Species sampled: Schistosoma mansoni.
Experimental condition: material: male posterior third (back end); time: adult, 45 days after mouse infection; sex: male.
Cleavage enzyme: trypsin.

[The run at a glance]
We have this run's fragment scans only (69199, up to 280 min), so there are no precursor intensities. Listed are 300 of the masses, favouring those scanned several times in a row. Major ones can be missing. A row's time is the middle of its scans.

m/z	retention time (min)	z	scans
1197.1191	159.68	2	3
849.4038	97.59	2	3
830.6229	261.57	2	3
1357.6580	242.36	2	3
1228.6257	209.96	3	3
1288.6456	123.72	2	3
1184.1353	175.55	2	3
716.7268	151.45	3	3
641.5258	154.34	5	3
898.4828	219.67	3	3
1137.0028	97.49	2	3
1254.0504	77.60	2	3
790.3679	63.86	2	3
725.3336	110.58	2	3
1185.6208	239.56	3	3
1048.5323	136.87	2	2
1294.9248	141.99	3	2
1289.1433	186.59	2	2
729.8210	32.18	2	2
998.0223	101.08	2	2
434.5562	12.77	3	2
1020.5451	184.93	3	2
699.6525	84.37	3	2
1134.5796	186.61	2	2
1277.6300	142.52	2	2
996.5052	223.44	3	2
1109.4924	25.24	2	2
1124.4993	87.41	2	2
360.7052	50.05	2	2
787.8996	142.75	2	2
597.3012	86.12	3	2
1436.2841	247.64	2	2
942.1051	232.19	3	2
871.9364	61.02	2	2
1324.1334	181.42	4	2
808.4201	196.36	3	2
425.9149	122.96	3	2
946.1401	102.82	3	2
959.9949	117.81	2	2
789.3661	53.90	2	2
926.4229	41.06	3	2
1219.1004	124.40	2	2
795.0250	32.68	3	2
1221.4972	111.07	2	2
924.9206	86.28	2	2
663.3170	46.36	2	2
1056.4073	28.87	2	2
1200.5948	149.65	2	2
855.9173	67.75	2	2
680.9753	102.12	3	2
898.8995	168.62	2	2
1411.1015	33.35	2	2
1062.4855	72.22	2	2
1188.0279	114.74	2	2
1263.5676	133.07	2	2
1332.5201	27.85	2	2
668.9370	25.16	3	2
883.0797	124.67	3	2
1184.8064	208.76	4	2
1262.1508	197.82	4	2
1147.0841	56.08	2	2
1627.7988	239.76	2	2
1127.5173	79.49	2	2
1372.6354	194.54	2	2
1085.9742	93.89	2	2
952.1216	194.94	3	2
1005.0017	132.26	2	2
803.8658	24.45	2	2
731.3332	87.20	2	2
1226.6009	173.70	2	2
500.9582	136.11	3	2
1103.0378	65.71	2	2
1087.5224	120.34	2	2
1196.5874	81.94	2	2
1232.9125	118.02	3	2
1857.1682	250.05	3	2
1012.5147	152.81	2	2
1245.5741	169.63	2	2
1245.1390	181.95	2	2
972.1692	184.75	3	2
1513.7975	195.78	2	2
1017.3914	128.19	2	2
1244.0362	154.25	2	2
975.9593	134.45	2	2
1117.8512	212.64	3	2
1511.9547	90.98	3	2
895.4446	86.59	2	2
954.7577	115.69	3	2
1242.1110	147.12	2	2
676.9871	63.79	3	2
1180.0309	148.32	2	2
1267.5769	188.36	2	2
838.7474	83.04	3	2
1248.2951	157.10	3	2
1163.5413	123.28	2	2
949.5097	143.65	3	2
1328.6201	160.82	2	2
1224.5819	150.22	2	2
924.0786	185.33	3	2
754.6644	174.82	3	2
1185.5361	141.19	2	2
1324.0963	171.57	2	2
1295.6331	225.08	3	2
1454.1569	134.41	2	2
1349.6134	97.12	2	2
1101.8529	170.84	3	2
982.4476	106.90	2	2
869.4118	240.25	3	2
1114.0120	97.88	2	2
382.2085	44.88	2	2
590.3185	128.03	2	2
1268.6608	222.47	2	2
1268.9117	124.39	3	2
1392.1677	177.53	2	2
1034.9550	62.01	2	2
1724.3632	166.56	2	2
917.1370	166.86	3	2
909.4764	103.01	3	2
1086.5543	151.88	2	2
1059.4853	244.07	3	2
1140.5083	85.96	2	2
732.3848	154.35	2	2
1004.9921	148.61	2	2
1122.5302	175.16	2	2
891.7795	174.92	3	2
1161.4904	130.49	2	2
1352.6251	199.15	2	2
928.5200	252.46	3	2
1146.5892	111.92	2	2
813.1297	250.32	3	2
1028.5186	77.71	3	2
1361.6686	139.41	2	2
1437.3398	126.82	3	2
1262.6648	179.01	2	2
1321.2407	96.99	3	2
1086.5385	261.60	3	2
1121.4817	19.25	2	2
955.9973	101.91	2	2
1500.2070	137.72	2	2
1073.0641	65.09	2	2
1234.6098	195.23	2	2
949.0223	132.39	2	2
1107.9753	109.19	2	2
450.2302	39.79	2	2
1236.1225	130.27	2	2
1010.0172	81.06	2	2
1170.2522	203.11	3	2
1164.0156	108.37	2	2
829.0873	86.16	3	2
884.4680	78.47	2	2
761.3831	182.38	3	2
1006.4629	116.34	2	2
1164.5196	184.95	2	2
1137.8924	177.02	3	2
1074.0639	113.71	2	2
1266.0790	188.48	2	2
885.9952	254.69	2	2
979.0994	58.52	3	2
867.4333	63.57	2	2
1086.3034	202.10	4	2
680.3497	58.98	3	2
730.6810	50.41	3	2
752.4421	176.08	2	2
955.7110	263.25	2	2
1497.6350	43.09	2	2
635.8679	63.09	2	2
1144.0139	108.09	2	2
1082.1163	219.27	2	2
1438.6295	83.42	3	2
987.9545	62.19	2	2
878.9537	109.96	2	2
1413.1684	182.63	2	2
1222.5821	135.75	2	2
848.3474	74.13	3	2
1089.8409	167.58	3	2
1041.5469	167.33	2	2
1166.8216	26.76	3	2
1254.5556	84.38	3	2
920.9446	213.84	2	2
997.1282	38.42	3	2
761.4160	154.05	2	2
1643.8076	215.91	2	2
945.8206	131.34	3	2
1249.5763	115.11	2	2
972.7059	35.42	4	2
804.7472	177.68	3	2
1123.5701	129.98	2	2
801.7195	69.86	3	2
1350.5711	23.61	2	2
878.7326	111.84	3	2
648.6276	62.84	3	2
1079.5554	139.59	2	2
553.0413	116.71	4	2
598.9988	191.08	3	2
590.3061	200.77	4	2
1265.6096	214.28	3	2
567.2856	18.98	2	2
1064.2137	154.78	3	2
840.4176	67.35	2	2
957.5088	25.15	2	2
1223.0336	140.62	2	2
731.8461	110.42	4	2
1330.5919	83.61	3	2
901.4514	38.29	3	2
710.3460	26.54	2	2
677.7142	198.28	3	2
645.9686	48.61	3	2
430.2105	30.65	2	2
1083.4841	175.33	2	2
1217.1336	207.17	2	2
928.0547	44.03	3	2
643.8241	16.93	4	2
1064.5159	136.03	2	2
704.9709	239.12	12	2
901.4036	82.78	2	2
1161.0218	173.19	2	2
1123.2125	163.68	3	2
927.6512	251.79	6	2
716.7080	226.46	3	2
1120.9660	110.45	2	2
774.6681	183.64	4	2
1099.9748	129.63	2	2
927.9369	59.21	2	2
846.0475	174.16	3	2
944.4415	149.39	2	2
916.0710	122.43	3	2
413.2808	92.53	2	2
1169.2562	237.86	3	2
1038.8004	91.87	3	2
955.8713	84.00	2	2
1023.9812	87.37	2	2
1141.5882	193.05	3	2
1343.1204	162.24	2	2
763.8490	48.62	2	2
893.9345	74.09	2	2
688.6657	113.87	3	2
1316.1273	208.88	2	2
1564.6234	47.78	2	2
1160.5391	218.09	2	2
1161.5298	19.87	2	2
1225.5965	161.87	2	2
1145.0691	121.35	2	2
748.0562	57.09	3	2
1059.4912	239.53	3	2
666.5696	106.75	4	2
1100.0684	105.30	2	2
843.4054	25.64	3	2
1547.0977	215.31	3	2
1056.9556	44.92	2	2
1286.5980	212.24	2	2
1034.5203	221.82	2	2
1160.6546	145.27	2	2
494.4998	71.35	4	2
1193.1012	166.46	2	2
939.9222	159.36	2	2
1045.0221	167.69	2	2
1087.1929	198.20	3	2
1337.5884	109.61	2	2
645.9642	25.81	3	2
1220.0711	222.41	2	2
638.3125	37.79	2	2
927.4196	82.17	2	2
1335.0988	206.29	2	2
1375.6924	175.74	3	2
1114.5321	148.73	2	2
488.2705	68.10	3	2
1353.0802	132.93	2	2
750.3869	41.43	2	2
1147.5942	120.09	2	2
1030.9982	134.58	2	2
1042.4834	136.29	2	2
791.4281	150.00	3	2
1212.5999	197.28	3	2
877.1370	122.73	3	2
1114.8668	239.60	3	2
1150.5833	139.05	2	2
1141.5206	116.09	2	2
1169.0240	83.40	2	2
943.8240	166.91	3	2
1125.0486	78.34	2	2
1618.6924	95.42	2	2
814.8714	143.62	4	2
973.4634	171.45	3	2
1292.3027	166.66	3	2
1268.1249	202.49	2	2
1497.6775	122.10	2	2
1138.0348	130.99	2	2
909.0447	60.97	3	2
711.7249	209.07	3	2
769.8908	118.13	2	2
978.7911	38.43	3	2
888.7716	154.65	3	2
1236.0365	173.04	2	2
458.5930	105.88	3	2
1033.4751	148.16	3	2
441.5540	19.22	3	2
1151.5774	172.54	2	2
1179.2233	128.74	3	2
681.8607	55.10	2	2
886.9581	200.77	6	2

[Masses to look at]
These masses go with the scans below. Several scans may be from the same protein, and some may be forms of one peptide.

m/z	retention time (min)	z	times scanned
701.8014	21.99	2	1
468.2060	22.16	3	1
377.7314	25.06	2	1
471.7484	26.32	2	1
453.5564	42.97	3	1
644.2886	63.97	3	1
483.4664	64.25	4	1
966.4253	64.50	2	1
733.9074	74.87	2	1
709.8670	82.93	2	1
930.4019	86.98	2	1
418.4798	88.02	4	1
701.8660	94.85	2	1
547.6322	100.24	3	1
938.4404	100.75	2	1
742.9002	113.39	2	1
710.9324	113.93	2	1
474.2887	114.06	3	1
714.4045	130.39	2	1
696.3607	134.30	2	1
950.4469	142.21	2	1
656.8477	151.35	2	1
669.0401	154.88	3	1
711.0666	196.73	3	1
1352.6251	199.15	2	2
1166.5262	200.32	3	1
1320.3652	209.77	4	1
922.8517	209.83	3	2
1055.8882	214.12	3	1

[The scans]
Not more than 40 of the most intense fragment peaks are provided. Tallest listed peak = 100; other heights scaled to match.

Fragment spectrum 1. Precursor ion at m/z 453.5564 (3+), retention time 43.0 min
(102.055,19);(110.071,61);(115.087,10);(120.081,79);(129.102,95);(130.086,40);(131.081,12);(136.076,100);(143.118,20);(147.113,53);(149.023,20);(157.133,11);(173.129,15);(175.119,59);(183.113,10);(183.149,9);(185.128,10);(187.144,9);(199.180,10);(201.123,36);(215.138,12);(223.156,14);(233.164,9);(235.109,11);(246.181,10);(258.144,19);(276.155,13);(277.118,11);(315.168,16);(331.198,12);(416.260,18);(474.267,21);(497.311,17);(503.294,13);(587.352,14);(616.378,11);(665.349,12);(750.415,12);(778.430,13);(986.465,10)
Peak annotations:
147.113 → y1 +K
986.465 → y8
129.102 → y1-H2O
130.086 → y1-NH3
110.071 → imm H
Rank 1: LQMHDNLC(+57.02)VTK
Est. probability: 60%
Competing matches: TIITNNYMMEK at M+1, 20%
Protein: PBPe domain-containing protein (A0A3Q0KG89), if the peptide is right

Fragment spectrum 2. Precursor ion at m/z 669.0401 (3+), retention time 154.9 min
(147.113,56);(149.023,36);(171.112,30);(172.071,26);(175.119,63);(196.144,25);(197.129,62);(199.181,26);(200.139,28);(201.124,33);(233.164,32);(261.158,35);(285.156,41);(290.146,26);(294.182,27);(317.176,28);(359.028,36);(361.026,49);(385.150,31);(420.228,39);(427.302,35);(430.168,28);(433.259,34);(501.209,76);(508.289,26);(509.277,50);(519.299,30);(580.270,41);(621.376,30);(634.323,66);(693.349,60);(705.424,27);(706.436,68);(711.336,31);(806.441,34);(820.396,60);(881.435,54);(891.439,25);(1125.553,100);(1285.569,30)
Peak annotations:
147.113 → y1 +K
294.182 → y2 +F
711.336 → y6
881.435 → y8 +GL
1125.553 → y10 +PF
508.289 → b5-H2O
509.277 → b5-NH3
621.376 → b6-H2O
285.156 → int(LGN)
Rank 1: QLGNLILKPFGLSTDNFK
Est. probability: 90%
Competing matches: -
Protein: Putative tetratricopeptide protein (G4VA50)

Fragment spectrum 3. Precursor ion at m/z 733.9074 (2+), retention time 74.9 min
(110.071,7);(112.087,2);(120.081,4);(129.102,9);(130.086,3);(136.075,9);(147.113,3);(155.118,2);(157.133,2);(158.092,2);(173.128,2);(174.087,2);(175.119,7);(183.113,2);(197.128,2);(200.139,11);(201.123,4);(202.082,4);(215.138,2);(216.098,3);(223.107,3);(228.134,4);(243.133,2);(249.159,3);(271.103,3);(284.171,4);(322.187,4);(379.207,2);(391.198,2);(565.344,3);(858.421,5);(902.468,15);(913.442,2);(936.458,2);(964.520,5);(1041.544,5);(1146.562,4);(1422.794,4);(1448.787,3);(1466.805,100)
Peak annotations:
175.119 → y1 +R
902.468 → y8
565.344 → b5
964.520 → b9
158.092 → y1-NH3
1041.544 → y9-NH3
197.128 → a2
1466.805 → precursor
112.087 → imm R-NH3
Rank 1: (-17.03)-QIAIRPTSNINTR
Est. probability: 90%
Competing matches: -
Protein: SHSP domain-containing protein (A0A5K4F2Q3)

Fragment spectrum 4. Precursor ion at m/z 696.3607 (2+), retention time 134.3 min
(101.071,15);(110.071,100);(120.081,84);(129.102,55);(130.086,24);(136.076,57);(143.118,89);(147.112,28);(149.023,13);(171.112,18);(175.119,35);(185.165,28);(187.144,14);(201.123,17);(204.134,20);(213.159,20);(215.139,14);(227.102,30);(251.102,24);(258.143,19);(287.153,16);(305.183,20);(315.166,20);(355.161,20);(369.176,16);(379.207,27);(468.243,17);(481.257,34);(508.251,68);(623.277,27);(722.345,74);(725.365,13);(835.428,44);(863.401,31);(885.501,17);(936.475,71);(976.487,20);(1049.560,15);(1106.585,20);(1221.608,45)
Peak annotations:
175.119 → y1 +R
379.207 → y3 +GF
508.251 → y4 +E
623.277 → y5 +D
722.345 → y6 +V
835.428 → y7 +I
936.475 → y8 +T
1049.560 → y9 +L
1106.585 → y10 +G
1221.608 → y11 +N(+0.98)
171.112 → b2 +GI
143.118 → a2
258.143 → a3
185.165 → int(IV-CO)
187.144 → int(LT-CO)
213.159 → int(IV)
215.139 → int(LT)
120.081 → imm F
Rank 1: GIN(+0.98)GLTIVDEGFR
Est. probability: 99%
Competing matches: -
Protein: SHSP domain-containing protein (A0A5K4F2Q3)

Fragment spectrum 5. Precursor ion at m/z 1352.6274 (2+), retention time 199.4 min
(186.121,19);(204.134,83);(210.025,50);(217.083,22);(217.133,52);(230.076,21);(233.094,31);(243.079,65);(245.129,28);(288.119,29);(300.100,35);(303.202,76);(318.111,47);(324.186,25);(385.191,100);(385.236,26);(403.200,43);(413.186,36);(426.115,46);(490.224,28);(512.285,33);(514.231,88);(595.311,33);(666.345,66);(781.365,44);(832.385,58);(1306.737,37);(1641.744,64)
Peak annotations:
204.134 → y2 +GK
303.202 → y3 +V
595.311 → y5 +YE
666.345 → y6 +A
781.365 → y7 +D
318.111 → b3 +EMG
186.121 → y2-H2O
243.079 → b2-H2O
300.100 → b3-H2O
413.186 → b4-H2O
514.231 → b5-H2O
233.094 → a2
217.083 → int(TD)
217.133 → int(PF-CO)
230.076 → int(ND)
245.129 → int(PF)
288.119 → int(TDA)
403.200 → int(MGIT)
Rank 1: EMGITDAPFTGSLNDFLNDAYEVGK
Est. probability: 90%
Competing matches: -
Protein: SHSP domain-containing protein (A0A5K4F2Q3)

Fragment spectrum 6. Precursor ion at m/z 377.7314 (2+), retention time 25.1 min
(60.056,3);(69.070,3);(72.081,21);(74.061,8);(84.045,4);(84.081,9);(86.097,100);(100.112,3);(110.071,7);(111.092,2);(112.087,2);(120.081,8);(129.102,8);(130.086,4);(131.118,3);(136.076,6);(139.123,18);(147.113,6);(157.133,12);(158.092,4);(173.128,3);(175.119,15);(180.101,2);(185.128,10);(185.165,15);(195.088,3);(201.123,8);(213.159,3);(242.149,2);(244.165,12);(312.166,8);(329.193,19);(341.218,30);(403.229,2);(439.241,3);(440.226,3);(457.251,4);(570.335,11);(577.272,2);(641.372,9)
Peak annotations:
175.119 → y1 +R
329.193 → y3 +PG
457.251 → y4 +Q
570.335 → y5 +L
641.372 → y6 +A
185.128 → b2 +IA
158.092 → y1-NH3
312.166 → y3-NH3
439.241 → y4-H2O
440.226 → y4-NH3
157.133 → a2
242.149 → int(LQ)
84.045 → imm Q-NH3
86.097 → imm L/I
112.087 → imm R-NH3
Rank 1: IALQPGR
Est. probability: 99%
Competing matches: -
Protein: Fructose-1,6-bisphosphatase isozyme 2 (G4VML1)

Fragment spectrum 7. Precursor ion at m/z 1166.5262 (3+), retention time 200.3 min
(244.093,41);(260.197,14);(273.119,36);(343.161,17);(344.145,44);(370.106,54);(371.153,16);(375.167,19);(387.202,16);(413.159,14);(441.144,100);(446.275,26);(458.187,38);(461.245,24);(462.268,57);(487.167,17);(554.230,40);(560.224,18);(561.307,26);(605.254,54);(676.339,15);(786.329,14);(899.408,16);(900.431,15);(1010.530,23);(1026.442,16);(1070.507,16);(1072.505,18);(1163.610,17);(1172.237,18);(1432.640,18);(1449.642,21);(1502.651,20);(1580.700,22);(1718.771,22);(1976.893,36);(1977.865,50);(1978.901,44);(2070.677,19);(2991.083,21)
Peak annotations:
260.197 → y2 +IK
446.275 → y3 +W
561.307 → y4 +D
1580.700 → y12
1977.865 → y15 +PYH
344.145 → b3 +DVE
458.187 → b4 +N
605.254 → b5 +F
343.161 → int(VEN)
375.167 → int(PNY)
Rank 1: DVENFPNYNNSILPYHDNWFNEVDDWIK
Est. probability: 90%
Competing matches: -
Protein: SHSP domain-containing protein (A0A5K4F2Q3)

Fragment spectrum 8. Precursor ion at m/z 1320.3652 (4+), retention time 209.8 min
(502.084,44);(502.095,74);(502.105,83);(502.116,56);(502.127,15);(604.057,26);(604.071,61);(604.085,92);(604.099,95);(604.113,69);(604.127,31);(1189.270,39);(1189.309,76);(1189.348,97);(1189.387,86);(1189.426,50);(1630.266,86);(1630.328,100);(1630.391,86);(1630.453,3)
Peak annotations: none made
Rank 1: none found

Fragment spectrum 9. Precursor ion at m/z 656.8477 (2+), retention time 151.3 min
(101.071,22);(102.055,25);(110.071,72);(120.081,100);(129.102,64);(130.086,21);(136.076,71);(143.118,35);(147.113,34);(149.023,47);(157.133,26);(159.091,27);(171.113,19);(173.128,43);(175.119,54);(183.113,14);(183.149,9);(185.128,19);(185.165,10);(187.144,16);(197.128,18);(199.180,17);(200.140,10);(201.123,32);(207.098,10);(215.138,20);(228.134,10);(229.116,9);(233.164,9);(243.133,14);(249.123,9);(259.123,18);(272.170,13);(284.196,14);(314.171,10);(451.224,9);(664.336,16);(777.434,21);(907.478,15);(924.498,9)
Peak annotations:
175.119 → y1 +R
664.336 → y5
777.434 → y6 +L
924.498 → y7 +F
201.123 → b2 +LS
907.478 → y7-NH3
183.113 → b2-H2O
173.128 → a2
120.081 → imm F
Rank 1: LSSTFLNFLDR
Est. probability: 99%
Competing matches: -
Protein: non-specific serine/threonine protein kinase (A0A3Q0KR59)

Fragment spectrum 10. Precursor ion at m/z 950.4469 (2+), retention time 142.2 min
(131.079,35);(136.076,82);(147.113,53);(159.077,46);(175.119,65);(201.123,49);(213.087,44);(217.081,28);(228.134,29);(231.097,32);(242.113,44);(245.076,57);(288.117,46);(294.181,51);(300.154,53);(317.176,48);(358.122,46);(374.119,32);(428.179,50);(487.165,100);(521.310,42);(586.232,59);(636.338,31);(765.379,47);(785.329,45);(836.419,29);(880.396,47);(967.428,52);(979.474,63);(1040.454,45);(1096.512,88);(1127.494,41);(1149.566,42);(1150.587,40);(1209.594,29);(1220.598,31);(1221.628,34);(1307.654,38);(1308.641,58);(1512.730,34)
Peak annotations:
147.113 → y1 +K
294.181 → y2 +F
521.310 → y4 +NI
636.338 → y5 +D
765.379 → y6 +E
880.396 → y7 +D
979.474 → y8 +V
1149.566 → y10 +GL
1220.598 → y11 +A
1307.654 → y12 +S
159.077 → b2 +SA
242.113 → b3-H2O
428.179 → b5-H2O
131.079 → a2
288.117 → int(TEG)
Rank 1: SATEGFSAGLVDEDNIFK
Est. probability: 99%
Competing matches: -
Protein: E2 ubiquitin-conjugating enzyme (G4V624)

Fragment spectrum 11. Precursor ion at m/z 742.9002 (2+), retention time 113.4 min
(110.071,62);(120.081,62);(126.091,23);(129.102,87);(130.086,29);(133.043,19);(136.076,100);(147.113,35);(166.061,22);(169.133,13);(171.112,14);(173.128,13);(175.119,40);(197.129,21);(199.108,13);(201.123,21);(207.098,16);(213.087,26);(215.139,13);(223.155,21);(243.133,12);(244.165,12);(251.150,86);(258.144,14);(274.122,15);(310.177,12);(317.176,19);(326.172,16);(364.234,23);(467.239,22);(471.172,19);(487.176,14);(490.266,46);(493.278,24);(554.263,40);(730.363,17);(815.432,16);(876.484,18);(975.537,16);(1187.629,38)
Peak annotations:
147.113 → y1 +K
310.177 → y2 +Y
554.263 → y4 +PM(+15.99)
251.150 → b2 +LH
364.234 → b3 +I
493.278 → b4 +E
129.102 → y1-H2O
130.086 → y1-NH3
490.266 → y4-CH4SO
815.432 → y7-CH4SO
223.155 → a2
326.172 → int(PID)
110.071 → imm H
136.076 → imm Y
Rank 1: LHIEIPIDPM(+15.99)YK
Est. probability: 90%
Competing matches: -
Protein: SHSP domain-containing protein (A0A5K4F2Q3)

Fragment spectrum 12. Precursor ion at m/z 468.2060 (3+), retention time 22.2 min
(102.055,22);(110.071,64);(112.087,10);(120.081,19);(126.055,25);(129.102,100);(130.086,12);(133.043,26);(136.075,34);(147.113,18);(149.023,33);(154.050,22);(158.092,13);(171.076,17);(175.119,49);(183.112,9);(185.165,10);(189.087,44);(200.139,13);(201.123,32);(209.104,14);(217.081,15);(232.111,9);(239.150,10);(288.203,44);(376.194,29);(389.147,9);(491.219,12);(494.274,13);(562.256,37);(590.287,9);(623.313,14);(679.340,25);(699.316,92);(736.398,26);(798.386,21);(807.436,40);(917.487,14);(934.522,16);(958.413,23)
Peak annotations:
175.119 → y1 +R
376.194 → y3 +SN
491.219 → y4 +D
562.256 → y5 +A
699.316 → y6 +H
798.386 → y7 +V
958.413 → y8 +C(+57.02)
217.081 → b2 +SE
158.092 → y1-NH3
189.087 → a2
389.147 → int(DLC(+57.02))
102.055 → imm E
110.071 → imm H
112.087 → imm R-NH3
133.043 → imm C(cam)
Rank 1: SEDLC(+57.02)VHADSNR
Est. probability: 99%
Competing matches: -
Protein: SHSP domain-containing protein (A0A5K4F2Q3)
Likely interfering peptide: KALEVGYR [z=2] - b2 200.139, y4 494.274, y5 623.313, y6 736.398, y7 807.436

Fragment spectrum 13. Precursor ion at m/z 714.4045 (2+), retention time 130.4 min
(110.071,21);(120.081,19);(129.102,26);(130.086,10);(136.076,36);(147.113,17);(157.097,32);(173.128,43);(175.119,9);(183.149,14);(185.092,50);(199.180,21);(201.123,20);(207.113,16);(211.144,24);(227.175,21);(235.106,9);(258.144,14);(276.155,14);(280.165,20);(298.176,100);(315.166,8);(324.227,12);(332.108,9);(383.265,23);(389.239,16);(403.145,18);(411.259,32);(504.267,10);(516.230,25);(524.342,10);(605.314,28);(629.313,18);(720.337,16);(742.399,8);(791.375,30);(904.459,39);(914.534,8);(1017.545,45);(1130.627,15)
Peak annotations:
147.113 → y1 +K
276.155 → y2 +E
389.239 → y3 +I
504.267 → y4 +D
605.314 → y5 +T
720.337 → y6 +D
791.375 → y7 +A
904.459 → y8 +L
1017.545 → y9 +I
1130.627 → y10 +I
185.092 → b2 +SP
298.176 → b3 +L
411.259 → b4 +I
524.342 → b5 +I
129.102 → y1-H2O
130.086 → y1-NH3
258.144 → y2-H2O
280.165 → b3-H2O
157.097 → a2
383.265 → a4
183.149 → int(PL-CO)
199.180 → int(LI-CO)
211.144 → int(PL)
227.175 → int(LI)
324.227 → int(PLI)
332.108 → int(DTD)
403.145 → int(ADTD)
Rank 1: SPLIILADTDIEK
Est. probability: 75%
Competing matches: -

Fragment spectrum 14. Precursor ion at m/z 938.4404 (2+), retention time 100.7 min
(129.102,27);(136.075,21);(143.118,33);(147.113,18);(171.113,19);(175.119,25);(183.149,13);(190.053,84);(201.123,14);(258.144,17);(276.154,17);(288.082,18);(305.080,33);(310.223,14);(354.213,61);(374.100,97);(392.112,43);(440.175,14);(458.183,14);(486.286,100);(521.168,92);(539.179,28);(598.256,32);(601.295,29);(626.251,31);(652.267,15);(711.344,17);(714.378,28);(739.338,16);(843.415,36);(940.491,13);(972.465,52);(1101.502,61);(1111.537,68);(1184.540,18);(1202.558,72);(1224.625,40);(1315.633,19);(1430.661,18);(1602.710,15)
Peak annotations:
147.113 → y1 +K
276.154 → y2 +E
1111.537 → y10
1224.625 → y11 +I
190.053 → b1 +(+42.01)-M(+15.99)
305.080 → b2 +D
392.112 → b3 +S
539.179 → b4 +F
652.267 → b5 +L
129.102 → y1-H2O
258.144 → y2-H2O
374.100 → b3-H2O
521.168 → b4-H2O
201.123 → int(IS)
Rank 1: (+42.01)-M(+15.99)DSFLISQESGHPIEK
Est. probability: 99%
Competing matches: -
Protein: Putative z-protein (S1r protein) (G4V7Q6)

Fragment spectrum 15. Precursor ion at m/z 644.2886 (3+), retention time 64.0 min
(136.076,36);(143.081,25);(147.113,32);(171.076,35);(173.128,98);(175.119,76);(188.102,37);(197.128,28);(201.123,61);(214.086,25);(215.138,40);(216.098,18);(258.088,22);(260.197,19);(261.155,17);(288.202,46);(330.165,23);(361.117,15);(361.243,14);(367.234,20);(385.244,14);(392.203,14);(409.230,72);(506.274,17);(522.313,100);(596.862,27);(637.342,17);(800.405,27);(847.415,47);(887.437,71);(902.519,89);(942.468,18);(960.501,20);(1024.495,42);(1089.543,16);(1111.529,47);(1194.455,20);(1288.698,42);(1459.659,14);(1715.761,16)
Peak annotations:
175.119 → y1 +R
409.230 → y3 +PH
522.313 → y4 +I
637.342 → y5 +D
800.405 → y6 +Y
887.437 → y7 +S
1024.495 → y8 +H
1111.529 → y9 +S
1715.761 → y14
216.098 → b2 +NT
392.203 → y3-NH3
188.102 → a2
258.088 → int(PC(+57.02))
361.117 → int(C(+57.02)AE)
136.076 → imm Y
Rank 1: NTPC(+57.02)AEFSHSYDIPHR
Est. probability: 99%
Competing matches: -
Protein: SHSP domain-containing protein (A0A5K4F2Q3)

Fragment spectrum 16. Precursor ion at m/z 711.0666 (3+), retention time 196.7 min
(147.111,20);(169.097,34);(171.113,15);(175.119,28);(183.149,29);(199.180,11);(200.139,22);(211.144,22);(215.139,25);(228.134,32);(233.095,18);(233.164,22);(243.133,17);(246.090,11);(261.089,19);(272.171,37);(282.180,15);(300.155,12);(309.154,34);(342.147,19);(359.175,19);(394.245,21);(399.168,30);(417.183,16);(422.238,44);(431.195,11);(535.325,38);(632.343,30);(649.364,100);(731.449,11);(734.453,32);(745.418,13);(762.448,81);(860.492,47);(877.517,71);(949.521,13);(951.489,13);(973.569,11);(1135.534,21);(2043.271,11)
Peak annotations:
147.111 → y1 +K
731.449 → y6
860.492 → y7 +E
973.569 → y8 +I
169.097 → b2 +AP
282.180 → b3 +I
422.238 → y7-NH3(2+)
535.325 → y9-NH3(2+)
359.175 → int(LMN)
Rank 1: APIFLGSKDDIIELMNIIK at M+1
Est. probability: 90%
Competing matches: -
Protein: Fructose-1,6-bisphosphatase isozyme 2 (G4VML1)

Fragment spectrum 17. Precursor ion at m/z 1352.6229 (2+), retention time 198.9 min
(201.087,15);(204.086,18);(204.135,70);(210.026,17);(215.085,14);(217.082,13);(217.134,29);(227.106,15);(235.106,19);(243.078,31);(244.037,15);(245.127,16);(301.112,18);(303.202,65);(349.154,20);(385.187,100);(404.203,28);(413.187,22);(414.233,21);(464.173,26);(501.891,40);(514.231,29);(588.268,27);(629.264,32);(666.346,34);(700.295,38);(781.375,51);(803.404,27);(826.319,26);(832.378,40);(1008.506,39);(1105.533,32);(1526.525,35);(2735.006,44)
The same precursor as scan 5 and at about the same time. Recurring here: that scan's y2, y3, y6 and y7.
Peak annotations:
204.135 → y2 +GK
303.202 → y3 +V
666.346 → y6 +AYE
781.375 → y7 +D
1008.506 → y9 +LN
414.233 → y4-H2O
243.078 → b2-H2O
413.187 → b4-H2O
514.231 → b5-H2O
629.264 → b6-H2O
700.295 → b7-H2O
217.082 → int(TD)
217.134 → int(PF-CO)
245.127 → int(PF)
Rank 1: EMGITDAPFTGSLNDFLNDAYEVGK
Est. probability: 60%
Competing matches: -
Protein: SHSP domain-containing protein (A0A5K4F2Q3), if the peptide is right

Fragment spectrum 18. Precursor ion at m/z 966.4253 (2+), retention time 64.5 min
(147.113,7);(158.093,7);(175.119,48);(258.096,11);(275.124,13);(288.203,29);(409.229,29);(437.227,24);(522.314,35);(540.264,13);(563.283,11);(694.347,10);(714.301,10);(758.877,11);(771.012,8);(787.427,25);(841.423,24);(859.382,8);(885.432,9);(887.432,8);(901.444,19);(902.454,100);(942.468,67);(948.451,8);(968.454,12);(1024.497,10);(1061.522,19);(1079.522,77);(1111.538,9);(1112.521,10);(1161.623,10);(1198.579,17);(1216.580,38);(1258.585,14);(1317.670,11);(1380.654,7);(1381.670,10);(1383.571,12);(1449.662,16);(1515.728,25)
Peak annotations:
175.119 → y1 +R
409.229 → y3 +PH
522.314 → y4 +I
887.432 → y7 +SYD
1024.497 → y8 +H
1111.538 → y9 +S
1258.585 → y10 +F
158.093 → y1-NH3
Rank 1: NTPC(+57.02)AEFSHSYDIPHR at M+1
Est. probability: 65%
Competing matches: N(+0.98)TPC(+57.02)AEFSHSYDIPHR, 25%
Protein: SHSP domain-containing protein (A0A5K4F2Q3)

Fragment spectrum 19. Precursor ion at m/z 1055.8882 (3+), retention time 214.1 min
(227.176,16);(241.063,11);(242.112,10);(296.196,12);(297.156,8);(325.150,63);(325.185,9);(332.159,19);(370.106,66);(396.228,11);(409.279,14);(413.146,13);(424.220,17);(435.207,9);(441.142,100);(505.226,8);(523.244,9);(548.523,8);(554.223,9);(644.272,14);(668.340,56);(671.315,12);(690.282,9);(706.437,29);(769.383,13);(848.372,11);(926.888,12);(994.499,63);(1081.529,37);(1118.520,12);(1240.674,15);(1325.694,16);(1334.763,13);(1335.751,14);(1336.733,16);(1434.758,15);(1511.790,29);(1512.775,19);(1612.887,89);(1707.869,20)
Peak annotations: none made
Rank 1: unassigned

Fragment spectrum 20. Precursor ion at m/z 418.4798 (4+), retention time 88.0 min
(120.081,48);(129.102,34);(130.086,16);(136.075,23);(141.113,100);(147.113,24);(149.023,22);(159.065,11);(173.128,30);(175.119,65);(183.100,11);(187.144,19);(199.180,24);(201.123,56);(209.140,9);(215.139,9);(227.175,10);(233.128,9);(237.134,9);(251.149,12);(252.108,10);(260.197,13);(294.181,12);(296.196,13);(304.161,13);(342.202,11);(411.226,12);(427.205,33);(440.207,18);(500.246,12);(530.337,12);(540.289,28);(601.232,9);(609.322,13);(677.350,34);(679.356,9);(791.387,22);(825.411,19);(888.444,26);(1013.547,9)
Peak annotations:
175.119 → y1 +R
427.205 → y3 +HD
540.289 → y4 +I
677.350 → y5 +H
791.387 → y6 +N
888.444 → y7 +P
679.356 → y11(2+)
201.123 → b2 +LS
500.246 → y8-NH3(2+)
296.196 → b3-H2O
173.128 → a2
342.202 → int(ILD)
Rank 1: LSILDIQPNHIHDR
Est. probability: 99%
Competing matches: -
Protein: Fructose-1,6-bisphosphatase isozyme 2 (G4VML1)

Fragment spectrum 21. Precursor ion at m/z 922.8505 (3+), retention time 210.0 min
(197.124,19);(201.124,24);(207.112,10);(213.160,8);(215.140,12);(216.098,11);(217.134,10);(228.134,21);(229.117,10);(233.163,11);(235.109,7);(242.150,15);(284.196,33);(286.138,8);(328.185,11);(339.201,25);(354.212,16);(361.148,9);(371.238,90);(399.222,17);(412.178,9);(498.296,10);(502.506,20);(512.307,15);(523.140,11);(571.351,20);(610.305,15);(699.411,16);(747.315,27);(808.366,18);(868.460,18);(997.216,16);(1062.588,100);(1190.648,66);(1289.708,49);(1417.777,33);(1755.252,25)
Peak annotations:
371.238 → y3 +PVR
571.351 → y5 +SI
699.411 → y6 +Q
1062.588 → y9 +YSI
1190.648 → y10 +Q
1289.708 → y11 +V
1417.777 → y12 +Q
284.196 → b3 +GLL
354.212 → y3-NH3
201.124 → int(LS)
213.160 → int(LV)
216.098 → int(QS)
228.134 → int(QV)
229.117 → int(DL)
242.150 → int(LQ)
328.185 → int(LVD)
339.201 → int(PLQ)
Rank 1: GLLVDLLSVDNPLQVQYSIQSIPVR
Est. probability: 90%
Competing matches: -
Protein: PBPe domain-containing protein (A0A3Q0KG89)

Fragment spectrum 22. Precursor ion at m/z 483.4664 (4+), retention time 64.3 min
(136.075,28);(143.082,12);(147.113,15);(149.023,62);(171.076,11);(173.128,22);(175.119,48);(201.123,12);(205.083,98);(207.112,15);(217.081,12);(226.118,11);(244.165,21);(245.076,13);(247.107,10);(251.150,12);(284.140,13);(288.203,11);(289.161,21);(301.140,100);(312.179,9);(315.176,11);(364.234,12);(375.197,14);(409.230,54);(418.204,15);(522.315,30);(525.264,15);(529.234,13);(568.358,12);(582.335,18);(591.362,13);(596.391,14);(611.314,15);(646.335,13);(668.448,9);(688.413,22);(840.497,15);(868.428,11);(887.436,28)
Same neutral mass as scan 15, at another charge and at about the same time. Recurring here: that scan's y1, y3, y4 and y7.
Peak annotations:
175.119 → y1 +R
312.179 → y2 +H
409.230 → y3 +P
522.315 → y4 +I
887.436 → y7 +SYD
136.075 → imm Y
Rank 1: NTPC(+57.02)AEFSHSYDIPHR
Est. probability: 90%
Competing matches: -
Protein: SHSP domain-containing protein (A0A5K4F2Q3)

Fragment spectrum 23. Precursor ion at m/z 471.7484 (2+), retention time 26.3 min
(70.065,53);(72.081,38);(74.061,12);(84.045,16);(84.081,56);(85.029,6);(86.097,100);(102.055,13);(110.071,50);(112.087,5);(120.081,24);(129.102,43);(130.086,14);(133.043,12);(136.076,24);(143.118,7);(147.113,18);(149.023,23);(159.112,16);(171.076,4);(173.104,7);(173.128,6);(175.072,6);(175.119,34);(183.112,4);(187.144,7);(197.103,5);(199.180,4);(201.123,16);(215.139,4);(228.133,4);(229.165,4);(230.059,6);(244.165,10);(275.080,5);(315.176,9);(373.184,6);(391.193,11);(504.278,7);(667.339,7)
Peak annotations:
147.113 → y1 +K
391.193 → b3 +KFD
504.278 → b4 +I
667.339 → b5 +Y
129.102 → y1-H2O
130.086 → y1-NH3
373.184 → b3-H2O
84.045 → imm E-H2O
84.081 → imm K-NH3
86.097 → imm L/I
102.055 → imm E
120.081 → imm F
136.076 → imm Y
Rank 1: KFDIYEK
Est. probability: 85%
Competing matches: NLYYIEK, 10%
Protein: Putative amiloride-sensitive sodium channel (A0A3Q0KRL7)

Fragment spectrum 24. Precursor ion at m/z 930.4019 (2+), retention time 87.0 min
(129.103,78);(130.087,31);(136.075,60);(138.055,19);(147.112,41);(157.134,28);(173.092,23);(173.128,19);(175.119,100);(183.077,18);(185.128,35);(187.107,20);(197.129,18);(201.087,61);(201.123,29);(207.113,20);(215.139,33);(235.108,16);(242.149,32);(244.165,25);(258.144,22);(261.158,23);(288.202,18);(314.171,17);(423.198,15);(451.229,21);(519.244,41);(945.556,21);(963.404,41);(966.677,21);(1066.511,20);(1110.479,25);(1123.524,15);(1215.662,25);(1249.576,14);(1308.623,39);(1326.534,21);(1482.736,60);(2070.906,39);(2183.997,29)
Peak annotations:
147.112 → y1 +K
519.244 → y5
963.404 → y9
1110.479 → y10 +F
1326.534 → y12 +DT
201.087 → b2 +EA
129.103 → y1-H2O
130.087 → y1-NH3
258.144 → y2-H2O
183.077 → b2-H2O
173.092 → a2
Rank 1: EAVSFDTFSENNGGEEK
Est. probability: 90%
Competing matches: -
Protein: Putative tetratricopeptide protein (G4VA50)

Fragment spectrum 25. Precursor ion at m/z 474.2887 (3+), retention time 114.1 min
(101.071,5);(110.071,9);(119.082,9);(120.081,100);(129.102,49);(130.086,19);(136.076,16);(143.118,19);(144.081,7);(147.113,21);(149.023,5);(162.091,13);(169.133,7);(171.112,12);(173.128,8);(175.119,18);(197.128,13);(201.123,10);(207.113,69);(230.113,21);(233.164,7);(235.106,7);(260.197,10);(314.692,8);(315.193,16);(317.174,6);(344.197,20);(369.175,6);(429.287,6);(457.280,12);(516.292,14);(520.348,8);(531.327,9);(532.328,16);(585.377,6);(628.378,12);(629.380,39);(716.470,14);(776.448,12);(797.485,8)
Peak annotations:
147.113 → y1 +K
260.197 → y2 +I
520.348 → y4 +FI
716.470 → y6 +PV
235.106 → b2 +SF
129.102 → y1-H2O
130.086 → y1-NH3
344.197 → b6-H2O(2+)
207.113 → a2
169.133 → int(PV-CO)
197.128 → int(PV)
230.113 → int(TQ)
457.280 → int(PVFI)
101.071 → imm Q
120.081 → imm F
Rank 1: SFTQLKPVFIIK
Est. probability: 90%
Competing matches: -
Protein: PBPe domain-containing protein (A0A3Q0KG89)

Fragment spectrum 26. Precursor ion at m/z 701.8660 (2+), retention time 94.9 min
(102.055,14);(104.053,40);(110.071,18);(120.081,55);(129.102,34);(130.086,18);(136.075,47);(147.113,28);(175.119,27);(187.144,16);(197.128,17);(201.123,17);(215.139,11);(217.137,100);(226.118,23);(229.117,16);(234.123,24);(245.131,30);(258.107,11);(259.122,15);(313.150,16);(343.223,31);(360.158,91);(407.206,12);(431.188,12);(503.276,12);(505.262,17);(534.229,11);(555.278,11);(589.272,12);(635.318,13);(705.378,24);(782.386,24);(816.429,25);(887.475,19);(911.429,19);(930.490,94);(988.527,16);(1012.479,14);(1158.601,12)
Peak annotations:
147.113 → y1 +K
505.262 → y4 +EQT
705.378 → y6 +SI
930.490 → y8 +PQ
1158.601 → y10 +DL
245.131 → b2 +MI
360.158 → b3 +D
129.102 → y1-H2O
130.086 → y1-NH3
217.137 → a2
201.123 → int(SI)
226.118 → int(PQ)
229.117 → int(ID)
258.107 → int(EQ)
313.150 → int(PQS)
555.278 → int(PQSIE)
102.055 → imm E
104.053 → imm M
Rank 1: MIDLPQSIEQTK
Est. probability: 99%
Competing matches: -
Protein: SHSP domain-containing protein (A0A5K4F2Q3)

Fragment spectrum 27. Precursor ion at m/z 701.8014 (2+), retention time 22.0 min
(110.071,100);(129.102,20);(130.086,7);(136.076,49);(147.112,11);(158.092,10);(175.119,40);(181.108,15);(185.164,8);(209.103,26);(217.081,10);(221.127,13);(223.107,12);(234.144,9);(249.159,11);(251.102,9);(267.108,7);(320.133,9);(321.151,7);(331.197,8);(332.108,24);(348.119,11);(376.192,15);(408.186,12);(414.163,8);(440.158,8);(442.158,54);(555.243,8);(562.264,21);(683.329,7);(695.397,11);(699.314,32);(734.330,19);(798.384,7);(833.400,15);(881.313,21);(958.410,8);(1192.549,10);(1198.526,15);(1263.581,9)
Same neutral mass as scan 12, at another charge and at about the same time. Shared peaks include scan 12's b2, y1, y3, y6, y7 and y8.
Peak annotations:
175.119 → y1 +R
376.192 → y3 +SN
699.314 → y6 +HAD
798.384 → y7 +V
958.410 → y8 +C(+57.02)
217.081 → b2 +SE
332.108 → b3 +D
158.092 → y1-NH3
110.071 → imm H
Rank 1: SEDLC(+57.02)VHADSNR
Est. probability: 99%
Competing matches: -
Protein: SHSP domain-containing protein (A0A5K4F2Q3)

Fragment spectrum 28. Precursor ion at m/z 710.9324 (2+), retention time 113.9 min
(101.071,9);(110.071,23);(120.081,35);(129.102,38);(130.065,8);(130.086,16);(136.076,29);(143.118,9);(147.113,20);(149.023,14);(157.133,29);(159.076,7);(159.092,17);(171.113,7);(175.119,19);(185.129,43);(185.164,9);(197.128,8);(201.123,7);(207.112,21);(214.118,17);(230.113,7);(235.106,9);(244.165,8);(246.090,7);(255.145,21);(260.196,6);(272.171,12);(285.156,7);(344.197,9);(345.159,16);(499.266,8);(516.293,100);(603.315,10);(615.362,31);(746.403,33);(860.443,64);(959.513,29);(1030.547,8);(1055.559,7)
Same neutral mass as scan 25, in a different charge state and at about the same time. Shared peaks include that scan's b2, y1 and y2.
Peak annotations:
147.113 → y1 +K
260.196 → y2 +I
235.106 → b2 +SF
129.102 → y1-H2O
130.086 → y1-NH3
344.197 → b6-H2O(2+)
207.112 → a2
101.071 → imm Q
120.081 → imm F
Rank 1: SFTQLKPVFIIK
Est. probability: 90%
Competing matches: -
Protein: PBPe domain-containing protein (A0A3Q0KG89)

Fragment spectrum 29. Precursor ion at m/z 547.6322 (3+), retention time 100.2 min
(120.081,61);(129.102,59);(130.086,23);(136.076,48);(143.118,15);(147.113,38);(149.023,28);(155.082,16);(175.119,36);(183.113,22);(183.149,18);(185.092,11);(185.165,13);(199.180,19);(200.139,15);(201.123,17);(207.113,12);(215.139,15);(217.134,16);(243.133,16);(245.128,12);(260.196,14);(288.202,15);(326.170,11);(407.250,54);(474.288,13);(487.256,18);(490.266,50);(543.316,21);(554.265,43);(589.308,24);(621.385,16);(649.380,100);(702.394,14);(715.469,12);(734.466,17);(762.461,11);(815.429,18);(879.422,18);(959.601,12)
Compared with scan 11, this peptide measures about 156.09 Da heavier. Shared peaks include scan 11's y1 and y4. Moved by the same mass: scan 11's b4 to 649.380 (b5 here).
Peak annotations:
147.113 → y1 +K
554.265 → y4 +PM(+15.99)Y
879.422 → y7 +PID
407.250 → b3 +RLH
649.380 → b5 +IE
762.461 → b6 +I
129.102 → y1-H2O
130.086 → y1-NH3
490.266 → y4-CH4SO
815.429 → y7-CH4SO
621.385 → a5
734.466 → a6
326.170 → int(PID)
136.076 → imm Y
Rank 1: RLHIEIPIDPM(+15.99)YK
Est. probability: 90%
Competing matches: -
Protein: SHSP domain-containing protein (A0A5K4F2Q3)

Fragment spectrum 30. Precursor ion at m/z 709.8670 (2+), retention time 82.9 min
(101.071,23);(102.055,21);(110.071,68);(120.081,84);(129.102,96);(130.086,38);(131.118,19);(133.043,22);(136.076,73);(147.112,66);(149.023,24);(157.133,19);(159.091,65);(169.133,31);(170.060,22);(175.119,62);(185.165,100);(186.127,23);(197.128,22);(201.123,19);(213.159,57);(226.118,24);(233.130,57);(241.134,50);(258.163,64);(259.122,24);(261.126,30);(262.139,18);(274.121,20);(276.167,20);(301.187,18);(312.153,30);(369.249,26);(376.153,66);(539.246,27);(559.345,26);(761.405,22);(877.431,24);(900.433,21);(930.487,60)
Against scan 26, the neutral mass is about 16.00 Da heavier. The peaks in common include scan 26's y1 and y8. Moved by the same mass: that scan's b2 to 261.126, b3 to 376.153.
Peak annotations:
147.112 → y1 +K
930.487 → y8
261.126 → b2 +M(+15.99)I
376.153 → b3 +D
129.102 → y1-H2O
130.086 → y1-NH3
197.128 → b2-CH4SO
312.153 → b3-CH4SO
233.130 → a2
101.071 → imm Q
102.055 → imm E
Rank 1: M(+15.99)IDLPQSIEQTK
Est. probability: 90%
Competing matches: -
Protein: SHSP domain-containing protein (A0A5K4F2Q3)

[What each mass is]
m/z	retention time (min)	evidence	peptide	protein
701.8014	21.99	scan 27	SEDLC(+57.02)VHADSNR	SHSP domain-containing protein (A0A5K4F2Q3)
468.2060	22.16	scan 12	SEDLC(+57.02)VHADSNR	SHSP domain-containing protein (A0A5K4F2Q3)
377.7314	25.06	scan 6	IALQPGR	Fructose-1,6-bisphosphatase isozyme 2 (G4VML1)
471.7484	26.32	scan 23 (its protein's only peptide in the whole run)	KFDIYEK	Putative amiloride-sensitive sodium channel (A0A3Q0KRL7) (rests on one peptide)
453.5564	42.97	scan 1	LQMHDNLC(+57.02)VTK (uncertain)	PBPe domain-containing protein (A0A3Q0KG89), if the peptide is right
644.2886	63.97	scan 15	NTPC(+57.02)AEFSHSYDIPHR	SHSP domain-containing protein (A0A5K4F2Q3)
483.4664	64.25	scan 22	NTPC(+57.02)AEFSHSYDIPHR	SHSP domain-containing protein (A0A5K4F2Q3)
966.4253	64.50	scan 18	NTPC(+57.02)AEFSHSYDIPHR at M+1 (uncertain)	SHSP domain-containing protein (A0A5K4F2Q3)
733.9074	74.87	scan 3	(-17.03)-QIAIRPTSNINTR	SHSP domain-containing protein (A0A5K4F2Q3)
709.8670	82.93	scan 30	M(+15.99)IDLPQSIEQTK	SHSP domain-containing protein (A0A5K4F2Q3)
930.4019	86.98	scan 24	EAVSFDTFSENNGGEEK	Putative tetratricopeptide protein (G4VA50)
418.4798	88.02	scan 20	LSILDIQPNHIHDR	Fructose-1,6-bisphosphatase isozyme 2 (G4VML1)
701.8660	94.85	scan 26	MIDLPQSIEQTK	SHSP domain-containing protein (A0A5K4F2Q3)
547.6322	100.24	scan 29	RLHIEIPIDPM(+15.99)YK	SHSP domain-containing protein (A0A5K4F2Q3)
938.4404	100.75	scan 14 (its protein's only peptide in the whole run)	(+42.01)-M(+15.99)DSFLISQESGHPIEK	Putative z-protein (S1r protein) (G4V7Q6) (rests on one peptide)
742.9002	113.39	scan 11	LHIEIPIDPM(+15.99)YK	SHSP domain-containing protein (A0A5K4F2Q3)
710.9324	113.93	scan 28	SFTQLKPVFIIK	PBPe domain-containing protein (A0A3Q0KG89)
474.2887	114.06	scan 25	SFTQLKPVFIIK	PBPe domain-containing protein (A0A3Q0KG89)
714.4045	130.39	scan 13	SPLIILADTDIEK (uncertain)	-
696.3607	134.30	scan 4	GIN(+0.98)GLTIVDEGFR	SHSP domain-containing protein (A0A5K4F2Q3)
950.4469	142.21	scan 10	SATEGFSAGLVDEDNIFK	E2 ubiquitin-conjugating enzyme (G4V624)
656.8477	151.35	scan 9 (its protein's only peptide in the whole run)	LSSTFLNFLDR	non-specific serine/threonine protein kinase (A0A3Q0KR59) (rests on one peptide)
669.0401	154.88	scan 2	QLGNLILKPFGLSTDNFK	Putative tetratricopeptide protein (G4VA50)
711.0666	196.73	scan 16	APIFLGSKDDIIELMNIIK at M+1	Fructose-1,6-bisphosphatase isozyme 2 (G4VML1)
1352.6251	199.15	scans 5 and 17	EMGITDAPFTGSLNDFLNDAYEVGK	SHSP domain-containing protein (A0A5K4F2Q3)
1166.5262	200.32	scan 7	DVENFPNYNNSILPYHDNWFNEVDDWIK	SHSP domain-containing protein (A0A5K4F2Q3)
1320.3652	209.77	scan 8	not assigned	-
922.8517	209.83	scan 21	GLLVDLLSVDNPLQVQYSIQSIPVR	PBPe domain-containing protein (A0A3Q0KG89)
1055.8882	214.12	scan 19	not assigned	-

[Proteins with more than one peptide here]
- Scans 2 and 24: 2 peptides of Putative tetratricopeptide protein (G4VA50). These scans cover residues 28-44 and 205-222 of its 245 residues.
- Scans 3, 4, 5, 7, 11, 12, 15, 18, 22, 26, 27, 29 and 30: 9 peptides of SHSP domain-containing protein (A0A5K4F2Q3). These scans cover residues 28-55, 112-136, 187-198, 230-242, 254-266, 269-293 and 310-325 of its 350 residues. Scan 17 may belong here too.
- Scans 6, 16 and 20: 3 peptides of Fructose-1,6-bisphosphatase isozyme 2 (G4VML1). These scans cover residues 156-162 and 304-336 of its 342 residues.
- Scans 21, 25 and 28: 2 peptides of PBPe domain-containing protein (A0A3Q0KG89). These scans cover residues 57-81 and 139-150 of its 480 residues. Scan 1 may belong here too.